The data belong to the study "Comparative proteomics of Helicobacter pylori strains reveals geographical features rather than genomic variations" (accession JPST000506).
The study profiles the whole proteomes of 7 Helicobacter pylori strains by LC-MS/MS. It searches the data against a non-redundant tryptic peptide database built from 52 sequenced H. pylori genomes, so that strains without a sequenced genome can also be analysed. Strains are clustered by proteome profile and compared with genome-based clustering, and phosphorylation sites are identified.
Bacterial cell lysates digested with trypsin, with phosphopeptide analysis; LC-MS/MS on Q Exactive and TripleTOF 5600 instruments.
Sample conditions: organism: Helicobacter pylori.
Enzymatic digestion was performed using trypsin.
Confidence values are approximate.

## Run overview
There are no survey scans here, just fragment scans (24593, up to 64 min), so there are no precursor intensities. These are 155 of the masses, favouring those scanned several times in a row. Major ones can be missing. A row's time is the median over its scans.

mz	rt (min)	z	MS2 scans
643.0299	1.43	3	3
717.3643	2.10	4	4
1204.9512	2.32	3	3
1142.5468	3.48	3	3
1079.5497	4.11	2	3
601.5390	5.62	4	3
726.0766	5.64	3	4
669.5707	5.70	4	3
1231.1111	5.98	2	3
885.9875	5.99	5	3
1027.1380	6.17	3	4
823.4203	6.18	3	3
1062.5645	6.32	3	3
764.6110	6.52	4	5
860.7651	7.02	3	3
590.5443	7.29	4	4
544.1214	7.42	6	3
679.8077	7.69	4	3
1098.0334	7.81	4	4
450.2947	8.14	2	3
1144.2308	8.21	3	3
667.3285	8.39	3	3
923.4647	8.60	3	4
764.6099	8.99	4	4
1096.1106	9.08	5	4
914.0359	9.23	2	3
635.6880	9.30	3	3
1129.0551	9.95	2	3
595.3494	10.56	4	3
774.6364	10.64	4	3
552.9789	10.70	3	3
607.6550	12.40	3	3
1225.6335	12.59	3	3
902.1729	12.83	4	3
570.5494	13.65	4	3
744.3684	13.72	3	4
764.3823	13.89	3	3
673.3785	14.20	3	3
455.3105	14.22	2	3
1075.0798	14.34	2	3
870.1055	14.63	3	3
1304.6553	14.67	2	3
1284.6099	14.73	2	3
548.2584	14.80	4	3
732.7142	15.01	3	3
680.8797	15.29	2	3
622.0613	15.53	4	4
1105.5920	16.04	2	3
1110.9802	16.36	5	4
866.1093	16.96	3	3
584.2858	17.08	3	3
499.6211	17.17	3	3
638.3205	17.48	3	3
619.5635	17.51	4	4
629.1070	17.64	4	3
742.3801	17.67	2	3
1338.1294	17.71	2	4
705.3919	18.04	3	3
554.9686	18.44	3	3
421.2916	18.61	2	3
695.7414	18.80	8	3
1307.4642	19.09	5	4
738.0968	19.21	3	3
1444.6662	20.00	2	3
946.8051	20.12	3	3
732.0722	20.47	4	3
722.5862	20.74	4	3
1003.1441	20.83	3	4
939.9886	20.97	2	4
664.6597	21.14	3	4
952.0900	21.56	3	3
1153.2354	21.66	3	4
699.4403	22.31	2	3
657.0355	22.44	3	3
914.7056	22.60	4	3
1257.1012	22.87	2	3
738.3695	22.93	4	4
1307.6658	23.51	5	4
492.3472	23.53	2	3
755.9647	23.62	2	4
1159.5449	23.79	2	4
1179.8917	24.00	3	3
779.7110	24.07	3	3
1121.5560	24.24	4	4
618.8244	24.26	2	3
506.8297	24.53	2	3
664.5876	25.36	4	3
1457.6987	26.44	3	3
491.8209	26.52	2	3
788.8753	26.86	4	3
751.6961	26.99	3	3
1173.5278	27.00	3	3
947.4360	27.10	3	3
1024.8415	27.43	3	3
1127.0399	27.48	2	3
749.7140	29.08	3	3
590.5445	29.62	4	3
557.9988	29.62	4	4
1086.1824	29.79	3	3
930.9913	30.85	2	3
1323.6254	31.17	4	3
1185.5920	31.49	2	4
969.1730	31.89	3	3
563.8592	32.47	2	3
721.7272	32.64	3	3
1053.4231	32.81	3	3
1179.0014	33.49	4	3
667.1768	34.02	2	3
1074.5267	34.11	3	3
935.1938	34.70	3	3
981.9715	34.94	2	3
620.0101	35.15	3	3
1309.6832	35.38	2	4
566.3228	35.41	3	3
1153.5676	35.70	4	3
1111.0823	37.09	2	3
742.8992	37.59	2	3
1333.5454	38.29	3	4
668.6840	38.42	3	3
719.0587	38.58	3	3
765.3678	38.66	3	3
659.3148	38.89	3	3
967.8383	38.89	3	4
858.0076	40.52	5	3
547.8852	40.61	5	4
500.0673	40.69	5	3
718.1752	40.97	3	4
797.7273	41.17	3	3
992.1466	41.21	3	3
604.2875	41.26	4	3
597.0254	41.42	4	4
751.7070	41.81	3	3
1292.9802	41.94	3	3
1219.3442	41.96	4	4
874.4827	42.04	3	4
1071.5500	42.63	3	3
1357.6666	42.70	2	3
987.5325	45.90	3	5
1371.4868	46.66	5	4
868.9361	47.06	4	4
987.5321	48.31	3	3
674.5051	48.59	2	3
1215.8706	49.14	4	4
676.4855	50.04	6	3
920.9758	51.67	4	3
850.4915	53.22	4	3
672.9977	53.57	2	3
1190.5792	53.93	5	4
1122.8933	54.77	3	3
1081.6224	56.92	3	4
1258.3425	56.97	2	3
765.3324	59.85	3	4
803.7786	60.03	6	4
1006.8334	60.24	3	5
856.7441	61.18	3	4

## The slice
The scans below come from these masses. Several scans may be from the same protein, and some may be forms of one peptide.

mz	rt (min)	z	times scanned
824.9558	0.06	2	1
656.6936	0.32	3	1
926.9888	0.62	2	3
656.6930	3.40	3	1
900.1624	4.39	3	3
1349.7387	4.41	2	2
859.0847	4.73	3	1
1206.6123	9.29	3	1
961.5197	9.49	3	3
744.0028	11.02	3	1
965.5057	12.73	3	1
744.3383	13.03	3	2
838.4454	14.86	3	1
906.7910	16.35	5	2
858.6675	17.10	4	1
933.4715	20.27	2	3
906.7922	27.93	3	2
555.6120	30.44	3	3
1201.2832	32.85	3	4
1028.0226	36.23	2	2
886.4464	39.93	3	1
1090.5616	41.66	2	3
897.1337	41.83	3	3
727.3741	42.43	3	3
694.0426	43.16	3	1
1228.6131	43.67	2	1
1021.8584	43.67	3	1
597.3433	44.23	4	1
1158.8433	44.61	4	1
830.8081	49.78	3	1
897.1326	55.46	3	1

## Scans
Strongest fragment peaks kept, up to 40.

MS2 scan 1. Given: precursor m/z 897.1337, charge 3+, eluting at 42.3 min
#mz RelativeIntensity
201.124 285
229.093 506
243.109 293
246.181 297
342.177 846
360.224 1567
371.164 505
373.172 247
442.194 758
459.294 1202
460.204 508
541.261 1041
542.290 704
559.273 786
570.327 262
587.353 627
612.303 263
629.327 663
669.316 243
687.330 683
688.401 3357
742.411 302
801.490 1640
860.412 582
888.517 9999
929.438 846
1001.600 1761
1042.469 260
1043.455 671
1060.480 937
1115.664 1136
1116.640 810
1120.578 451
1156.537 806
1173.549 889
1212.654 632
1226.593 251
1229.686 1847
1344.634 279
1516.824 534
Rank 1: SDLGSVQNQMISTVNNISITQVNVK
Estimated confidence: 0.99
Ions assigned: 201.124 = int. IS; 229.093 = int. NN; 243.109 = int. QN; 246.181 = y2; 342.177 = int. VQN; 360.224 = y3; 373.172 = b4; 442.194 = b5-18; 459.294 = y4; 460.204 = b5; 541.261 = b6-18; 559.273 = b6; 570.327 = y5-17; 587.353 = y5; 669.316 = b7-18; 687.330 = b7; 688.401 = y6; 801.490 = y7; 888.517 = y8; 929.438 = b9; 1001.600 = y9; 1042.469 = b10-18; 1043.455 = b10-17; 1060.480 = b10; 1156.537 = b11-17; 1173.549 = b11; 1212.654 = y11-17; 1229.686 = y11; 1516.824 = y14

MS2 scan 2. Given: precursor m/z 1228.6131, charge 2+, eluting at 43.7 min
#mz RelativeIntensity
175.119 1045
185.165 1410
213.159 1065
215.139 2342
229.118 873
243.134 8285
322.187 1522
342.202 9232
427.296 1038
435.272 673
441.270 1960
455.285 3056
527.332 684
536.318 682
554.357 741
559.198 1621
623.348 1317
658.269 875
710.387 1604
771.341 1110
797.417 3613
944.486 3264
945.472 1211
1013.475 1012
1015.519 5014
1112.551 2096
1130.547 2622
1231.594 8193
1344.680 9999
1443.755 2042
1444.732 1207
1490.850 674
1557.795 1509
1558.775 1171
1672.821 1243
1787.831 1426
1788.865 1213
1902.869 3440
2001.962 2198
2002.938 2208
Rank 1: IEVIVDDDNVITDAFSSSTLFR
Estimated confidence: 0.99
Ions assigned: 175.119 = y1; 185.165 = int. VI-28; 213.159 = int. VI; 215.139 = a2; 229.118 = int. EV; 243.134 = b2; 322.187 = y2; 342.202 = b3; 435.272 = y3; 441.270 = int. EVIV; 455.285 = b4; 536.318 = y4; 554.357 = b5; 623.348 = y5; 710.387 = y6; 797.417 = y7; 944.486 = y8; 1013.475 = b9; 1015.519 = y9; 1112.551 = b10; 1130.547 = y10; 1231.594 = y11; 1344.680 = y12; 1443.755 = y13; 1557.795 = y14; 1672.821 = y15; 1787.831 = y16; 1902.869 = y17; 2001.962 = y18

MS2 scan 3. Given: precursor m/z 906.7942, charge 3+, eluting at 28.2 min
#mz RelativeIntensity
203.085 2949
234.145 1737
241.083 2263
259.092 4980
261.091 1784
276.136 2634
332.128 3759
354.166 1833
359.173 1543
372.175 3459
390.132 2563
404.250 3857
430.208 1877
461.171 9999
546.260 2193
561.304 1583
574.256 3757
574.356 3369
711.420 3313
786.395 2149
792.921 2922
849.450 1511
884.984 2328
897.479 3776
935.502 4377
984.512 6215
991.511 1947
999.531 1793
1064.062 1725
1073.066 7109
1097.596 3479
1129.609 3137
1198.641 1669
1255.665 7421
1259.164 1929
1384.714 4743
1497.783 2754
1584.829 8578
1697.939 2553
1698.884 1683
Rank 1: AMEEIFQTAISLEGTLSGEHGIGLSK
Estimated confidence: 0.75
Ions assigned: 203.085 = b2; 234.145 = y2; 241.083 = int. EE-18; 259.092 = int. EE; 261.091 = int. ME; 276.136 = int. FQ; 332.128 = b3; 354.166 = int. EEI-18; 372.175 = int. EEI; 390.132 = int. MEE; 404.250 = y4; 461.171 = b4; 546.260 = a5; 574.256 = b5; 574.356 = y6; 711.420 = y7; 792.921 = y16^2+; 849.450 = y17^2+; 884.984 = y18^2+; 897.479 = y9; 935.502 = y19^2+; 984.512 = y10; 999.531 = y20^2+; 1064.062 = y21-18^2+; 1073.066 = y21^2+; 1097.596 = y11; 1129.609 = y22^2+; 1198.641 = y12; 1255.665 = y13; 1384.714 = y14; 1497.783 = y15; 1584.829 = y16

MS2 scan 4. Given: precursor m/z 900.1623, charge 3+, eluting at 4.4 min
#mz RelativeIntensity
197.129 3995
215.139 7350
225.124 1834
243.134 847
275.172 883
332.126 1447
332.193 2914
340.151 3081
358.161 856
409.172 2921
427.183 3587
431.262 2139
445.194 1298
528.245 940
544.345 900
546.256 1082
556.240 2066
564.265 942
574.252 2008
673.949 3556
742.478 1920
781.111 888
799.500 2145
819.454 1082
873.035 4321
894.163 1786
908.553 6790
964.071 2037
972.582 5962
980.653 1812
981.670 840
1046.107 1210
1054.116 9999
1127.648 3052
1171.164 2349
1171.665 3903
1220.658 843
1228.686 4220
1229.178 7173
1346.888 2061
Rank 1: EIDSFYQAFNHPLRPLLLIVGGAK
Estimated confidence: 0.99
Ions assigned: 215.139 = a2; 225.124 = b2-18; 243.134 = b2; 275.172 = y3; 332.193 = y4; 340.151 = b3-18; 358.161 = b3; 427.183 = b4-18; 431.262 = y5; 445.194 = b4; 544.345 = y6; 574.252 = b5-18; 673.949 = y13^2+; 742.478 = y14^2+; 781.111 = y21^3+; 799.500 = y15^2+; 819.454 = y22^3+; 873.035 = y16^2+; 894.163 = precursor-18^3+; 908.553 = y17^2+; 964.071 = y18-17^2+; 972.582 = y18^2+; 980.653 = y10; 1054.116 = y19^2+; 1127.648 = y20^2+; 1171.164 = y21^2+; 1171.665 = y21^2+ iso1; 1228.686 = y22^2+; 1229.178 = y22^2+ iso1; 1346.888 = y13

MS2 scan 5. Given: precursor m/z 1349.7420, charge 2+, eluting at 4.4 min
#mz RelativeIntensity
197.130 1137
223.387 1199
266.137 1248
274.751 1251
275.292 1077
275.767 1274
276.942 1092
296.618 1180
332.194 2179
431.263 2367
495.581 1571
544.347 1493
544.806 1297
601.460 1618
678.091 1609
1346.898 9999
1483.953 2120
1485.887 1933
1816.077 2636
Same neutral mass as scan 4, at another charge and at about the same time. Shared peaks include scan 4's y4, y5, y6 and y13.
Rank 1: EIDSFYQAFNHPLRPLLLIVGGAK
Estimated confidence: 0.90
Ions assigned: 332.194 = y4; 431.263 = y5; 544.347 = y6; 1346.898 = y13; 1483.953 = y14

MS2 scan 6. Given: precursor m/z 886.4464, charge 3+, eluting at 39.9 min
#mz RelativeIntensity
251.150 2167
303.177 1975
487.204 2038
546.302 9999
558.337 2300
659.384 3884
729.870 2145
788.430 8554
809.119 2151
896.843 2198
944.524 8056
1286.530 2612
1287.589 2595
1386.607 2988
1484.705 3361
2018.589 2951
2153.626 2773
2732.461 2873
Rank 1: DALNDLTSAELNPLSSDLELENKR
Estimated confidence: 0.60
Ions assigned: 546.302 = y4; 659.384 = y5; 788.430 = y6

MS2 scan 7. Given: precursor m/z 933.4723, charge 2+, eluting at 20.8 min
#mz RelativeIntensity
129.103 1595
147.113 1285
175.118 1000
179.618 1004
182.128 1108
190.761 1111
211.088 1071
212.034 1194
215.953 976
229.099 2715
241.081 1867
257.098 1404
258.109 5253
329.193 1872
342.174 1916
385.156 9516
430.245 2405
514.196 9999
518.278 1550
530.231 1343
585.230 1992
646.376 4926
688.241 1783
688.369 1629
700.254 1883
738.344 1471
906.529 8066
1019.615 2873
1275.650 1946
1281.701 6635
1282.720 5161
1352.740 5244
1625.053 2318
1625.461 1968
Rank 1: C(+39.99)LQEADFIFIEELKK
Estimated confidence: 0.75
Ions assigned: 129.103 = y1-18; 147.113 = y1; 229.099 = a2; 257.098 = b2; 258.109 = int. QE; 385.156 = b3; 514.196 = b4; 585.230 = b5; 646.376 = y5; 700.254 = b6; 906.529 = y7; 1019.615 = y8; 1281.701 = y10; 1352.740 = y11

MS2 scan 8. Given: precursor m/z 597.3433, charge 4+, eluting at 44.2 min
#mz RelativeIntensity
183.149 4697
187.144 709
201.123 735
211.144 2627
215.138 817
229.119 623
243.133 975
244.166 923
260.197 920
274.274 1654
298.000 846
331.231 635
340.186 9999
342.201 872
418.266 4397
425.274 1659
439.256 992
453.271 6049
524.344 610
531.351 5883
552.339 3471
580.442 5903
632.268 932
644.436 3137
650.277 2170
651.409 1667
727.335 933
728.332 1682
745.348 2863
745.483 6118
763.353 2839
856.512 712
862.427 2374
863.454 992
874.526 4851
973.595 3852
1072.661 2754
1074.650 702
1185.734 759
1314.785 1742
Rank 1: FTSQGELVPLEIVVETILSAIK
Estimated confidence: 0.99
Ions assigned: 183.149 = int. PL-28; 187.144 = int. TI-28; 201.123 = y4-17^2+; 211.144 = int. PL; 215.138 = int. TI; 229.119 = int. VE; 243.133 = int. EL; 260.197 = y2; 331.231 = y3; 340.186 = int. PLE; 342.201 = int. ELV; 418.266 = y4; 439.256 = int. ELVP; 453.271 = int. PLEI; 531.351 = y5; 552.339 = int. PLEIV; 632.268 = b6-18; 644.436 = y6; 650.277 = b6; 651.409 = int. PLEIVV; 745.348 = b7-18; 745.483 = y7; 763.353 = b7; 856.512 = y8-18; 862.427 = b8; 874.526 = y8; 973.595 = y9; 1072.661 = y10; 1185.734 = y11; 1314.785 = y12

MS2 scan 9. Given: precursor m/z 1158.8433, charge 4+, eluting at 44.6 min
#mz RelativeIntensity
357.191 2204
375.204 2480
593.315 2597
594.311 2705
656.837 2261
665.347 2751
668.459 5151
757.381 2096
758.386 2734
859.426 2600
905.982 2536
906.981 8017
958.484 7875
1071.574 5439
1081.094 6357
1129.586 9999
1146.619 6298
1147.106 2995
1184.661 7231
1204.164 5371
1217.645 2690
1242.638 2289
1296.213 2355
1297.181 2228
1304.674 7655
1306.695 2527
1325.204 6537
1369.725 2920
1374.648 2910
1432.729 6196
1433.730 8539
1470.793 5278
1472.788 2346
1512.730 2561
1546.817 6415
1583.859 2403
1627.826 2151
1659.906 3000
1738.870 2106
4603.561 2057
Rank 1: KINYSGFSESNFFTDMLGWLMPILVILGLWMFMANRMQK selected as M+3
Estimated confidence: 0.60
Ions assigned: 1081.094 = y18^2+; 1146.619 = y19^2+; 1296.213 = y21^2+; 1374.648 = b12; 1512.730 = y12; 1738.870 = y14

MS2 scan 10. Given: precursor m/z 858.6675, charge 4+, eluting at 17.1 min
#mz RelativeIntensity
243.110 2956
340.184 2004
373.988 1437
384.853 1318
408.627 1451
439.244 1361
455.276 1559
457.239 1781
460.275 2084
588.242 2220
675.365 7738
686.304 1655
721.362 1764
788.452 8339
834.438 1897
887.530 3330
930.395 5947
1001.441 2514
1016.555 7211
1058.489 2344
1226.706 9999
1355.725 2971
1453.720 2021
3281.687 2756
Rank 1: unassigned

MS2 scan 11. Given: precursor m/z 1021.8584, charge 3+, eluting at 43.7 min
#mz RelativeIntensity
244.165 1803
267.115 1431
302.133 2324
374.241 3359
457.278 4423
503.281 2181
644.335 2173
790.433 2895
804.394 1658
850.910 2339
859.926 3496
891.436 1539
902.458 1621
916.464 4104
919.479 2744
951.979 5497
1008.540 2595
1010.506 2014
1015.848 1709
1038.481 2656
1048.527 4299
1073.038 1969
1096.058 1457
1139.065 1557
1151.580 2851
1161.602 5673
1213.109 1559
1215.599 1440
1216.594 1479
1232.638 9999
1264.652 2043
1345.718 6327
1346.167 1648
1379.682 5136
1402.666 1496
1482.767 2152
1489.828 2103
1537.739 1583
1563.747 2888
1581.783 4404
Rank 1: ERELFESFLLDTTHLALEESSLENLK
Estimated confidence: 0.99
Ions assigned: 374.241 = y3; 503.281 = y4; 790.433 = y7; 804.394 = b6; 850.910 = b14-18^2+; 859.926 = b14^2+; 891.436 = b7; 902.458 = y8-17; 916.464 = b15^2+; 919.479 = y8; 951.979 = b16^2+; 1008.540 = b17^2+; 1015.848 = precursor-18^3+; 1038.481 = b8; 1048.527 = y9; 1073.038 = b18^2+; 1151.580 = b9; 1161.602 = y10; 1215.599 = y11-17; 1216.594 = y11-17 iso1; 1232.638 = y11; 1264.652 = b10; 1345.718 = y12; 1379.682 = b11; 1402.666 = b24^2+; 1482.767 = y13; 1563.747 = b13-18; 1581.783 = b13

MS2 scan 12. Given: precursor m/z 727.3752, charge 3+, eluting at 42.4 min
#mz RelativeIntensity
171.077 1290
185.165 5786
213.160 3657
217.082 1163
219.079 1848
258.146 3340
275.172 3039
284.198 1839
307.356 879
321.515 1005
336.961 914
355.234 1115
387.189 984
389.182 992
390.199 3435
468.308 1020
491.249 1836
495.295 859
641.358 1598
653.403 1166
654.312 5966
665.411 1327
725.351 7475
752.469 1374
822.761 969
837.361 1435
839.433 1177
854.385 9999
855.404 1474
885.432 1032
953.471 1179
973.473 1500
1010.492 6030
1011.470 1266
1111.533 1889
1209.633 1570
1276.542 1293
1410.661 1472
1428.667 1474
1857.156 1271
Rank 1: LVAAINAVTSETGVEAYTDQK
Estimated confidence: 0.99
Ions assigned: 185.165 = a2; 213.160 = b2; 217.082 = int. SE; 258.146 = y2-17; 275.172 = y2; 284.198 = b3; 355.234 = b4; 387.189 = int. ETGV; 390.199 = y3; 491.249 = y4; 653.403 = b7; 654.312 = y5; 725.351 = y6; 752.469 = b8; 837.361 = y7-17; 854.385 = y7; 953.471 = y8; 1010.492 = y9; 1111.533 = y10; 1209.633 = b13-18; 1410.661 = y13-18; 1428.667 = y13

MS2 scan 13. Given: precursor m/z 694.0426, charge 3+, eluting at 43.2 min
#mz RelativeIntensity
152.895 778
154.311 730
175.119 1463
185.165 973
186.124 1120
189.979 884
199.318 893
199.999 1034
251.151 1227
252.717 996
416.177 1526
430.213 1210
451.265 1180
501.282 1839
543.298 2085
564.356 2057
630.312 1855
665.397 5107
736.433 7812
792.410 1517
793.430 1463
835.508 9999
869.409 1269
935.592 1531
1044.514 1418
Rank 1: VLC(+57.02)AVSGGVDSTVVATLLYR
Estimated confidence: 0.90
Ions assigned: 175.119 = y1; 185.165 = a2; 451.265 = y3; 543.298 = b5; 564.356 = y4; 665.397 = y5; 736.433 = y6; 835.508 = y7

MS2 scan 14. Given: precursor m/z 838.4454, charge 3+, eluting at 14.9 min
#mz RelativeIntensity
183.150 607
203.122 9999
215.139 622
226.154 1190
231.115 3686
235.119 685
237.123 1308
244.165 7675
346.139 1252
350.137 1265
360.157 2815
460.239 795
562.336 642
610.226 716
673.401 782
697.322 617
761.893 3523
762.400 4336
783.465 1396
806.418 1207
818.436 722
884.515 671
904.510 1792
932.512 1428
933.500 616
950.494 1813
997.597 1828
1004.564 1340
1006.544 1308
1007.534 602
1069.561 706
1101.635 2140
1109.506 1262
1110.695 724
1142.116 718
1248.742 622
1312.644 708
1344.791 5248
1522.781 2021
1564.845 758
Rank 1: MVEFSIYADIPHLLTPIITDPK
Estimated confidence: 0.90
Ions assigned: 203.122 = a2; 215.139 = int. LT; 226.154 = y2-18; 231.115 = b2; 235.119 = int. PH; 244.165 = y2; 350.137 = int. YAD; 360.157 = b3; 460.239 = y4; 562.336 = int. PHLLT; 783.465 = y7; 806.418 = b14-18^2+; 884.515 = y8; 997.597 = y9; 1110.695 = y10; 1142.116 = y20^2+; 1344.791 = y12

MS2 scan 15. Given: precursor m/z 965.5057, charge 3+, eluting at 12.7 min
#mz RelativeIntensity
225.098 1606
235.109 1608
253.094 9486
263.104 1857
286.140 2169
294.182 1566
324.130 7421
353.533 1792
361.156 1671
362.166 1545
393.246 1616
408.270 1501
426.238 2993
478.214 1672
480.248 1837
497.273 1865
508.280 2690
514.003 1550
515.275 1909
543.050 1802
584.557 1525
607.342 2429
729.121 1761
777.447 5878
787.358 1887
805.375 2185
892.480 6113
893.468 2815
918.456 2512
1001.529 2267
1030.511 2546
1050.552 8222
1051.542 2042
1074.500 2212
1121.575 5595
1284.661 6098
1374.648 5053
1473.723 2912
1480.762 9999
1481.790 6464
Rank 1: GVESGIDFIAPLNTPVYASADGIVDFVK
Estimated confidence: 0.90
Ions assigned: 235.109 = int. YA; 263.104 = int. DF; 286.140 = b3; 393.246 = y3; 508.280 = y4; 607.342 = y5; 777.447 = y7; 787.358 = b8-18; 805.375 = b8; 892.480 = y8; 918.456 = b9; 1050.552 = y10; 1121.575 = y11; 1284.661 = y12; 1480.762 = y14
Probably mixed in: DHATFNFLQWYVSEQHEEEVLFK (3+), giving 253.094 = b2; 294.182 = y2; 324.130 = b3; 1074.500 = b9; 1374.648 = y11; 1473.723 = y12

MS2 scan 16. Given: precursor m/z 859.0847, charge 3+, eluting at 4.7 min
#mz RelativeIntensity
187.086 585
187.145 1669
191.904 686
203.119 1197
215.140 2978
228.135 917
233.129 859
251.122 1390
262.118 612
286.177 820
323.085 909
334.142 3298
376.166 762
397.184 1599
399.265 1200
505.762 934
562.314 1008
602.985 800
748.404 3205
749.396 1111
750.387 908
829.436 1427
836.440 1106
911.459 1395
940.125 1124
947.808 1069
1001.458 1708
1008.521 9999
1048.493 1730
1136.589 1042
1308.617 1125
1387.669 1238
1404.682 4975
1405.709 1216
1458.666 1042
Rank 1: FMSFNFNLVAPANNPYWNSLTK
Estimated confidence: 0.90
Ions assigned: 187.145 = int. LT-28; 215.140 = int. LT; 228.135 = int. NL; 251.122 = a2; 262.118 = int. FN; 397.184 = int. PANN; 562.314 = y5; 748.404 = y6; 911.459 = y7; 1001.458 = b8; 1008.521 = y8; 1387.669 = y12-17; 1404.682 = y12

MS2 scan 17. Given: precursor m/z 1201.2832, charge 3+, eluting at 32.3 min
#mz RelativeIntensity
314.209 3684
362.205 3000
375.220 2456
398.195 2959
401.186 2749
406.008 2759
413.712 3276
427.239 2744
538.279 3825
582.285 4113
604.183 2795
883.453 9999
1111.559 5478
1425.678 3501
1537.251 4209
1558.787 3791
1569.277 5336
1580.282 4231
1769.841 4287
Rank 1: IISMSPPSSGGTHLIQILNVMENADLSTLGYGASK
Estimated confidence: 0.60
Ions assigned: 314.209 = b3; 362.205 = y4; 427.239 = b4-18; 582.285 = y6; 883.453 = y9; 1111.559 = y11; 1425.678 = y14; 1769.841 = y17

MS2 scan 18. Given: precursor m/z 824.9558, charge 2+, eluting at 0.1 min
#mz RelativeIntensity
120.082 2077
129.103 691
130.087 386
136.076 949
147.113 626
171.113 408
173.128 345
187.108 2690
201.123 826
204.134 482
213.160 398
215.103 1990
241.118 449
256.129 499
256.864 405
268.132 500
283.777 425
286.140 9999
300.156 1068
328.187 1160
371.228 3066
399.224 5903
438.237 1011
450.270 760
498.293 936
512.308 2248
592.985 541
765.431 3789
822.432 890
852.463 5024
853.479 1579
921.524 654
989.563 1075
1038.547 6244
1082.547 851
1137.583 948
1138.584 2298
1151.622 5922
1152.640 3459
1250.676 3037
Rank 1: no peptide assigned

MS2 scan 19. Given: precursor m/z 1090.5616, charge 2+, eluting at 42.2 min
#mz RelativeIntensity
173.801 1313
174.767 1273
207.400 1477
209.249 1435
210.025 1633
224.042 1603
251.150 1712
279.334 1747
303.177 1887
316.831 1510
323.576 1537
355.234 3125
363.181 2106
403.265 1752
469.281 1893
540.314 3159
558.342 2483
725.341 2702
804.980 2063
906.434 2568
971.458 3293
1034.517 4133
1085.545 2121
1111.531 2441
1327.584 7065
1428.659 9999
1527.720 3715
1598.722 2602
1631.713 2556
The same neutral mass as scan 12, at another charge and at about the same time. Shared peaks include scan 12's b4, y6, y10 and y13.
Rank 1: LVAAINAVTSETGVEAYTDQK
Estimated confidence: 0.90
Ions assigned: 355.234 = b4; 725.341 = y6; 1111.531 = y10; 1327.584 = y12; 1428.659 = y13; 1527.720 = y14

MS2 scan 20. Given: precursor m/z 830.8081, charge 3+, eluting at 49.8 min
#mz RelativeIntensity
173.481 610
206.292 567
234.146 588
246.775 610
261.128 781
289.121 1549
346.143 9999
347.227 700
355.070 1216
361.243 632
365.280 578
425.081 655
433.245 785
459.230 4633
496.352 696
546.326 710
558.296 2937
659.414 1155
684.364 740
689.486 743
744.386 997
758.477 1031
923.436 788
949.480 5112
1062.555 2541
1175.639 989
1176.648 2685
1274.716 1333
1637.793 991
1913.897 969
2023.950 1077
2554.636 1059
Rank 1: none found

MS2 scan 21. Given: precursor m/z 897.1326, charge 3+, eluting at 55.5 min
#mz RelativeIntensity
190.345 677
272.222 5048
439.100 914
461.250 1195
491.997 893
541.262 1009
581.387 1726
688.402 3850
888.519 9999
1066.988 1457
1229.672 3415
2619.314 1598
The same precursor as scan 1, but 13 min later. Shared peaks include that scan's y6, y8 and y11.
Rank 1: SDLGSVQNQMISTVNNISITQVNVK
Estimated confidence: 0.60
Ions assigned: 541.262 = b6-18; 688.402 = y6; 888.519 = y8; 1229.672 = y11

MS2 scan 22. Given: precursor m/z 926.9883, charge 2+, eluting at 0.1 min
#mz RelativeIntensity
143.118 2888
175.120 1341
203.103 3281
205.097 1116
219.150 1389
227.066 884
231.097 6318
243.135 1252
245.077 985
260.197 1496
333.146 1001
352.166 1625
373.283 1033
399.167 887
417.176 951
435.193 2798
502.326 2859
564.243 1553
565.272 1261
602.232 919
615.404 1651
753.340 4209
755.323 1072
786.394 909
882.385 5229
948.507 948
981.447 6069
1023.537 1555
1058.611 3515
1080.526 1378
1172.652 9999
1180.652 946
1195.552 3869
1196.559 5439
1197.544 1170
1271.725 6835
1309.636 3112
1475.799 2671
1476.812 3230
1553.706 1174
Rank 1: TEFGFVNSNELLEILK
Estimated confidence: 0.99
Ions assigned: 203.103 = a2; 205.097 = int. FG; 231.097 = b2; 243.135 = int. EL; 260.197 = y2; 352.166 = int. FGF; 373.283 = y3; 417.176 = b4-18; 435.193 = b4; 502.326 = y4; 564.243 = b5-18; 615.404 = y5; 882.385 = b8; 1058.611 = y9; 1172.652 = y10; 1271.725 = y11; 1475.799 = y13; 1476.812 = y13 iso1

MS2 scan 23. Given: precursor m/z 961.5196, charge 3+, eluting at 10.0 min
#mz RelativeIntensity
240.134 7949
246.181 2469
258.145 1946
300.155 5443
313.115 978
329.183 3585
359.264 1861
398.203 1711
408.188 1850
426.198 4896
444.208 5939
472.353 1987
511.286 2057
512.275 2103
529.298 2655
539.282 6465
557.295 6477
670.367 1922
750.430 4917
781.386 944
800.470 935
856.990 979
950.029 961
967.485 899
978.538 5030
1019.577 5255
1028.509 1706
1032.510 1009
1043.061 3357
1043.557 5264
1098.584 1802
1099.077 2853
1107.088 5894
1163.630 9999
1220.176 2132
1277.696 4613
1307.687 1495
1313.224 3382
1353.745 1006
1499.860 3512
Rank 1: unassigned

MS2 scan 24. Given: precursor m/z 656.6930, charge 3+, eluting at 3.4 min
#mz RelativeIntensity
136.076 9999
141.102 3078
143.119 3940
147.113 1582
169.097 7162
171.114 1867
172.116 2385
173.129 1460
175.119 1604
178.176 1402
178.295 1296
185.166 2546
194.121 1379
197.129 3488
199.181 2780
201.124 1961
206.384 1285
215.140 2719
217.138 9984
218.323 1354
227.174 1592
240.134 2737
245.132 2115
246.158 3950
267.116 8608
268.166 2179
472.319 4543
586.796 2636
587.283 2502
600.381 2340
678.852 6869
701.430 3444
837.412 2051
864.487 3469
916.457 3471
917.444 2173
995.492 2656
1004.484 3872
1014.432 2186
Rank 1: MILVLDFGSQYTQLIAR
Estimated confidence: 0.90
Ions assigned: 136.076 = imm(Y); 175.119 = y1; 217.138 = a2; 245.132 = b2; 246.158 = y2; 472.319 = y4; 600.381 = y5; 701.430 = y6; 864.487 = y7

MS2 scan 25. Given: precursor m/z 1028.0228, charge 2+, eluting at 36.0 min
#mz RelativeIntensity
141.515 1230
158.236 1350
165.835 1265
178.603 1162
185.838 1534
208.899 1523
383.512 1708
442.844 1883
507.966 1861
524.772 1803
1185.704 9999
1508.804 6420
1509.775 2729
Rank 1: GMMNIC(+57.02)YPVISIESILSK
Estimated confidence: 0.60
Ions assigned: 1185.704 = y11; 1508.804 = y13

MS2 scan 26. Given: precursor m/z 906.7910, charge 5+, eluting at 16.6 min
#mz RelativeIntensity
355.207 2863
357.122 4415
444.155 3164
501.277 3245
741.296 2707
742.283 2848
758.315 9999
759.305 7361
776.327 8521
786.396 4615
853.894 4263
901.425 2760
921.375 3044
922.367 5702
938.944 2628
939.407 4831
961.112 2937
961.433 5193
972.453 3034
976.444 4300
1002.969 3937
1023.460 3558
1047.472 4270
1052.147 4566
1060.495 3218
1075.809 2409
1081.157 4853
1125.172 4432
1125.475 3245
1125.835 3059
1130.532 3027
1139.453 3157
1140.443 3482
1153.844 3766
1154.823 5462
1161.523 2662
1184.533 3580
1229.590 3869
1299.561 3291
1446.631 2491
Rank 1: no reliable match
Some peaks fit a peptide that may have been co-isolated: EMNSSNLYMSMSSWC(+57.02)YTHSLDGAGLFLFDHAAEEYEHAK (5+), giving 355.207 = y3; 776.327 = b7; 1047.472 = y9; 1184.533 = y10; 1299.561 = y11; 1446.631 = y12

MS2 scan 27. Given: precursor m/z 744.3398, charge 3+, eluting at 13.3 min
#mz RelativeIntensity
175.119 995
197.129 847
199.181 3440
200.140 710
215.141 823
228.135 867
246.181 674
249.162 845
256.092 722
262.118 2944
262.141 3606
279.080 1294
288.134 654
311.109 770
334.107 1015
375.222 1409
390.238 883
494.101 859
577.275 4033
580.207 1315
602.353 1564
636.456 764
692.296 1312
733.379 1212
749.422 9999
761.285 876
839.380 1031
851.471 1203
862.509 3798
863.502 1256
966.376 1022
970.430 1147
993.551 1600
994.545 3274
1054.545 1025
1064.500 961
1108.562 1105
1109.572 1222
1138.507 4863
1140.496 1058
Rank 1: ADM(+15.99)YTYGFGTDMLFNIIDK
Estimated confidence: 0.99
Ions assigned: 262.118 = int. GFG; 262.141 = y2; 334.107 = b3; 375.222 = y3; 580.207 = b5-18; 602.353 = y5; 749.422 = y6; 761.285 = b6; 862.509 = y7; 993.551 = y8; 1108.562 = y9; 1109.572 = y9 iso1

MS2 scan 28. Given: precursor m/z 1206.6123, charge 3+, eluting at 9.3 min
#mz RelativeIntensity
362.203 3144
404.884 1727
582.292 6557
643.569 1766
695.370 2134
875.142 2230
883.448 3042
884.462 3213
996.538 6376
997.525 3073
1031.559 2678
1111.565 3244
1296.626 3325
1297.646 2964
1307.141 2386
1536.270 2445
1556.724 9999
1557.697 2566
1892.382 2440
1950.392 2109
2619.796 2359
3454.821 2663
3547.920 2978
Rank 1: IISM(+15.99)SPPSSGGTHLIQILNVMENADLSTLGYGASK
Estimated confidence: 0.60
Ions assigned: 362.203 = y4; 582.292 = y6; 695.370 = y7; 883.448 = y9; 996.538 = y10; 1031.559 = b20^2+; 1111.565 = y11; 1296.626 = y13; 1556.724 = y15

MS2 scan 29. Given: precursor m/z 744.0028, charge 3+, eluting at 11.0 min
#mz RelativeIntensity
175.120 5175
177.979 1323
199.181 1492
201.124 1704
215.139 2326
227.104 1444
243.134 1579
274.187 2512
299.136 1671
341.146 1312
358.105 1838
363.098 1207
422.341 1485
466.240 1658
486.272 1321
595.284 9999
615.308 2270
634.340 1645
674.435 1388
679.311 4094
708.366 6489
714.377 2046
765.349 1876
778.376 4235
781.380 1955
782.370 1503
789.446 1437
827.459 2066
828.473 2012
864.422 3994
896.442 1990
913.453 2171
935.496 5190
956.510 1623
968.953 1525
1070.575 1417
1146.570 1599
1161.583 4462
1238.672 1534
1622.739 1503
Rank 1: no peptide assigned

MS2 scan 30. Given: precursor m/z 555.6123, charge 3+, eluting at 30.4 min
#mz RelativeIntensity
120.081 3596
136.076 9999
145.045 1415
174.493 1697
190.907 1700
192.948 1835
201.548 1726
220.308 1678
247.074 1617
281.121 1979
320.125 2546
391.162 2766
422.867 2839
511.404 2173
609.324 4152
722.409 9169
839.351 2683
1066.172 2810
Rank 1: FGDAFEYLIGEYLK
Estimated confidence: 0.90
Ions assigned: 120.081 = imm(F); 136.076 = imm(Y); 320.125 = b3; 391.162 = b4; 609.324 = y5; 722.409 = y6

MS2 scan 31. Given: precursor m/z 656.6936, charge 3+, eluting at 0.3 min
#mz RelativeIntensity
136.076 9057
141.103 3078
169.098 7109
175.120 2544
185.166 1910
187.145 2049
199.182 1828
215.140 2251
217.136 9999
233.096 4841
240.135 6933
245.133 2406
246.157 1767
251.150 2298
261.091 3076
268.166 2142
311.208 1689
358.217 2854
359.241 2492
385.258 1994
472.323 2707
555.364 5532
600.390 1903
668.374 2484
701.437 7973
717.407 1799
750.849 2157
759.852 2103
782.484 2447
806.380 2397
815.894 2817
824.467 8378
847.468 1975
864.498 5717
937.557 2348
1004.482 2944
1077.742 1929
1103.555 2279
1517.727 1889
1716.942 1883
The same precursor as scan 24, but 3 min earlier. Shared peaks include that scan's b2, y1, y2, y4, y5, y6 and y7.
Rank 1: MILVLDFGSQYTQLIAR
Estimated confidence: 0.99
Ions assigned: 136.076 = imm(Y); 175.120 = y1; 217.136 = a2; 245.133 = b2; 246.157 = y2; 358.217 = b3; 359.241 = y3; 472.323 = y4; 600.390 = y5; 701.437 = y6; 847.468 = y7-17; 864.498 = y7

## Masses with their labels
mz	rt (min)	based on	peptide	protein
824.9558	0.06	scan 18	no label	-
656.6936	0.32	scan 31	MILVLDFGSQYTQLIAR	guaA
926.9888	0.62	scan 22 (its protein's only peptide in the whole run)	TEFGFVNSNELLEILK	Glycosyltransferase family 4 protein (A0ABD7CDQ9) (rests on one peptide)
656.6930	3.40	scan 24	MILVLDFGSQYTQLIAR	guaA
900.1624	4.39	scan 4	EIDSFYQAFNHPLRPLLLIVGGAK	pgk
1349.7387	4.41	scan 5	EIDSFYQAFNHPLRPLLLIVGGAK	pgk
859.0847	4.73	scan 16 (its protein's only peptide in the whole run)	FMSFNFNLVAPANNPYWNSLTK	Outer membrane beta-barrel protein HofG (A0AB73QFS5) (rests on one peptide)
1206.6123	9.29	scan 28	IISM(+15.99)SPPSSGGTHLIQILNVMENADLSTLGYGASK (uncertain)	ggt, if the peptide is right
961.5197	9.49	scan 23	no label	-
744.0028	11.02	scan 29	no label	-
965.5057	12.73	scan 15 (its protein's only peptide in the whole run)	GVESGIDFIAPLNTPVYASADGIVDFVK	M23 family metallopeptidase (A0AAW8XGP6) (rests on one peptide)
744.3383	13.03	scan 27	ADM(+15.99)YTYGFGTDMLFNIIDK	Outer membrane protein (A0AB36KDL6)
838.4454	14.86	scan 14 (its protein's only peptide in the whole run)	MVEFSIYADIPHLLTPIITDPK	ftsK (rests on one peptide)
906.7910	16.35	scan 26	no label	-
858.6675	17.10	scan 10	no label	-
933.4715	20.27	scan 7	C(+39.99)LQEADFIFIEELKK (uncertain)	guaA, if the peptide is right
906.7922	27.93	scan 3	AMEEIFQTAISLEGTLSGEHGIGLSK (uncertain)	-
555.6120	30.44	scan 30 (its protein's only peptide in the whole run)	FGDAFEYLIGEYLK	hypAIVR (rests on one peptide)
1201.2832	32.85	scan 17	IISMSPPSSGGTHLIQILNVMENADLSTLGYGASK (uncertain)	ggt, if the peptide is right
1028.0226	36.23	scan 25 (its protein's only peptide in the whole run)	GMMNIC(+57.02)YPVISIESILSK (uncertain)	fliM, if the peptide is right (rests on one peptide)
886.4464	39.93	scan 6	DALNDLTSAELNPLSSDLELENKR (uncertain)	a variant or close relative of DNA methylase (A0A3G1LWU6), if the peptide is right
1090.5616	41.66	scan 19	LVAAINAVTSETGVEAYTDQK	flaA
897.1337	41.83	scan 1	SDLGSVQNQMISTVNNISITQVNVK	flaA
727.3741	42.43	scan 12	LVAAINAVTSETGVEAYTDQK	flaA
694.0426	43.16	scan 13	VLC(+57.02)AVSGGVDSTVVATLLYR	guaA
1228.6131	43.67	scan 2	IEVIVDDDNVITDAFSSSTLFR	Nickel-dependent hydrogenase large subunit (A0AAE7P6V7)
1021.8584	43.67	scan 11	ERELFESFLLDTTHLALEESSLENLK	prmA
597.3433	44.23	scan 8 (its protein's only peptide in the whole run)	FTSQGELVPLEIVVETILSAIK	adk (rests on one peptide)
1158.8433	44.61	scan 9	KINYSGFSESNFFTDMLGWLMPILVILGLWMFMANRMQK selected as M+3 (uncertain)	ftsH, if the peptide is right
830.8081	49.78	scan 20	no label	-
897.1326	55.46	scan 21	SDLGSVQNQMISTVNNISITQVNVK (uncertain)	flaA, if the peptide is right

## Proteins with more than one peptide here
- Scans 1, 12 and 19: 2 peptides of Flagellin A (flaA, P0A0S1). These scans cover residues 274-294 and 439-463 of its 510 residues. Scan 21 may belong here too.
- Scans 13, 24 and 31: 2 peptides of GMP synthase [glutamine-hydrolyzing] (guaA, A0AAE7TR21). These scans cover residues 1-17 and 212-231 of its 508 residues. Scan 7 may belong here too.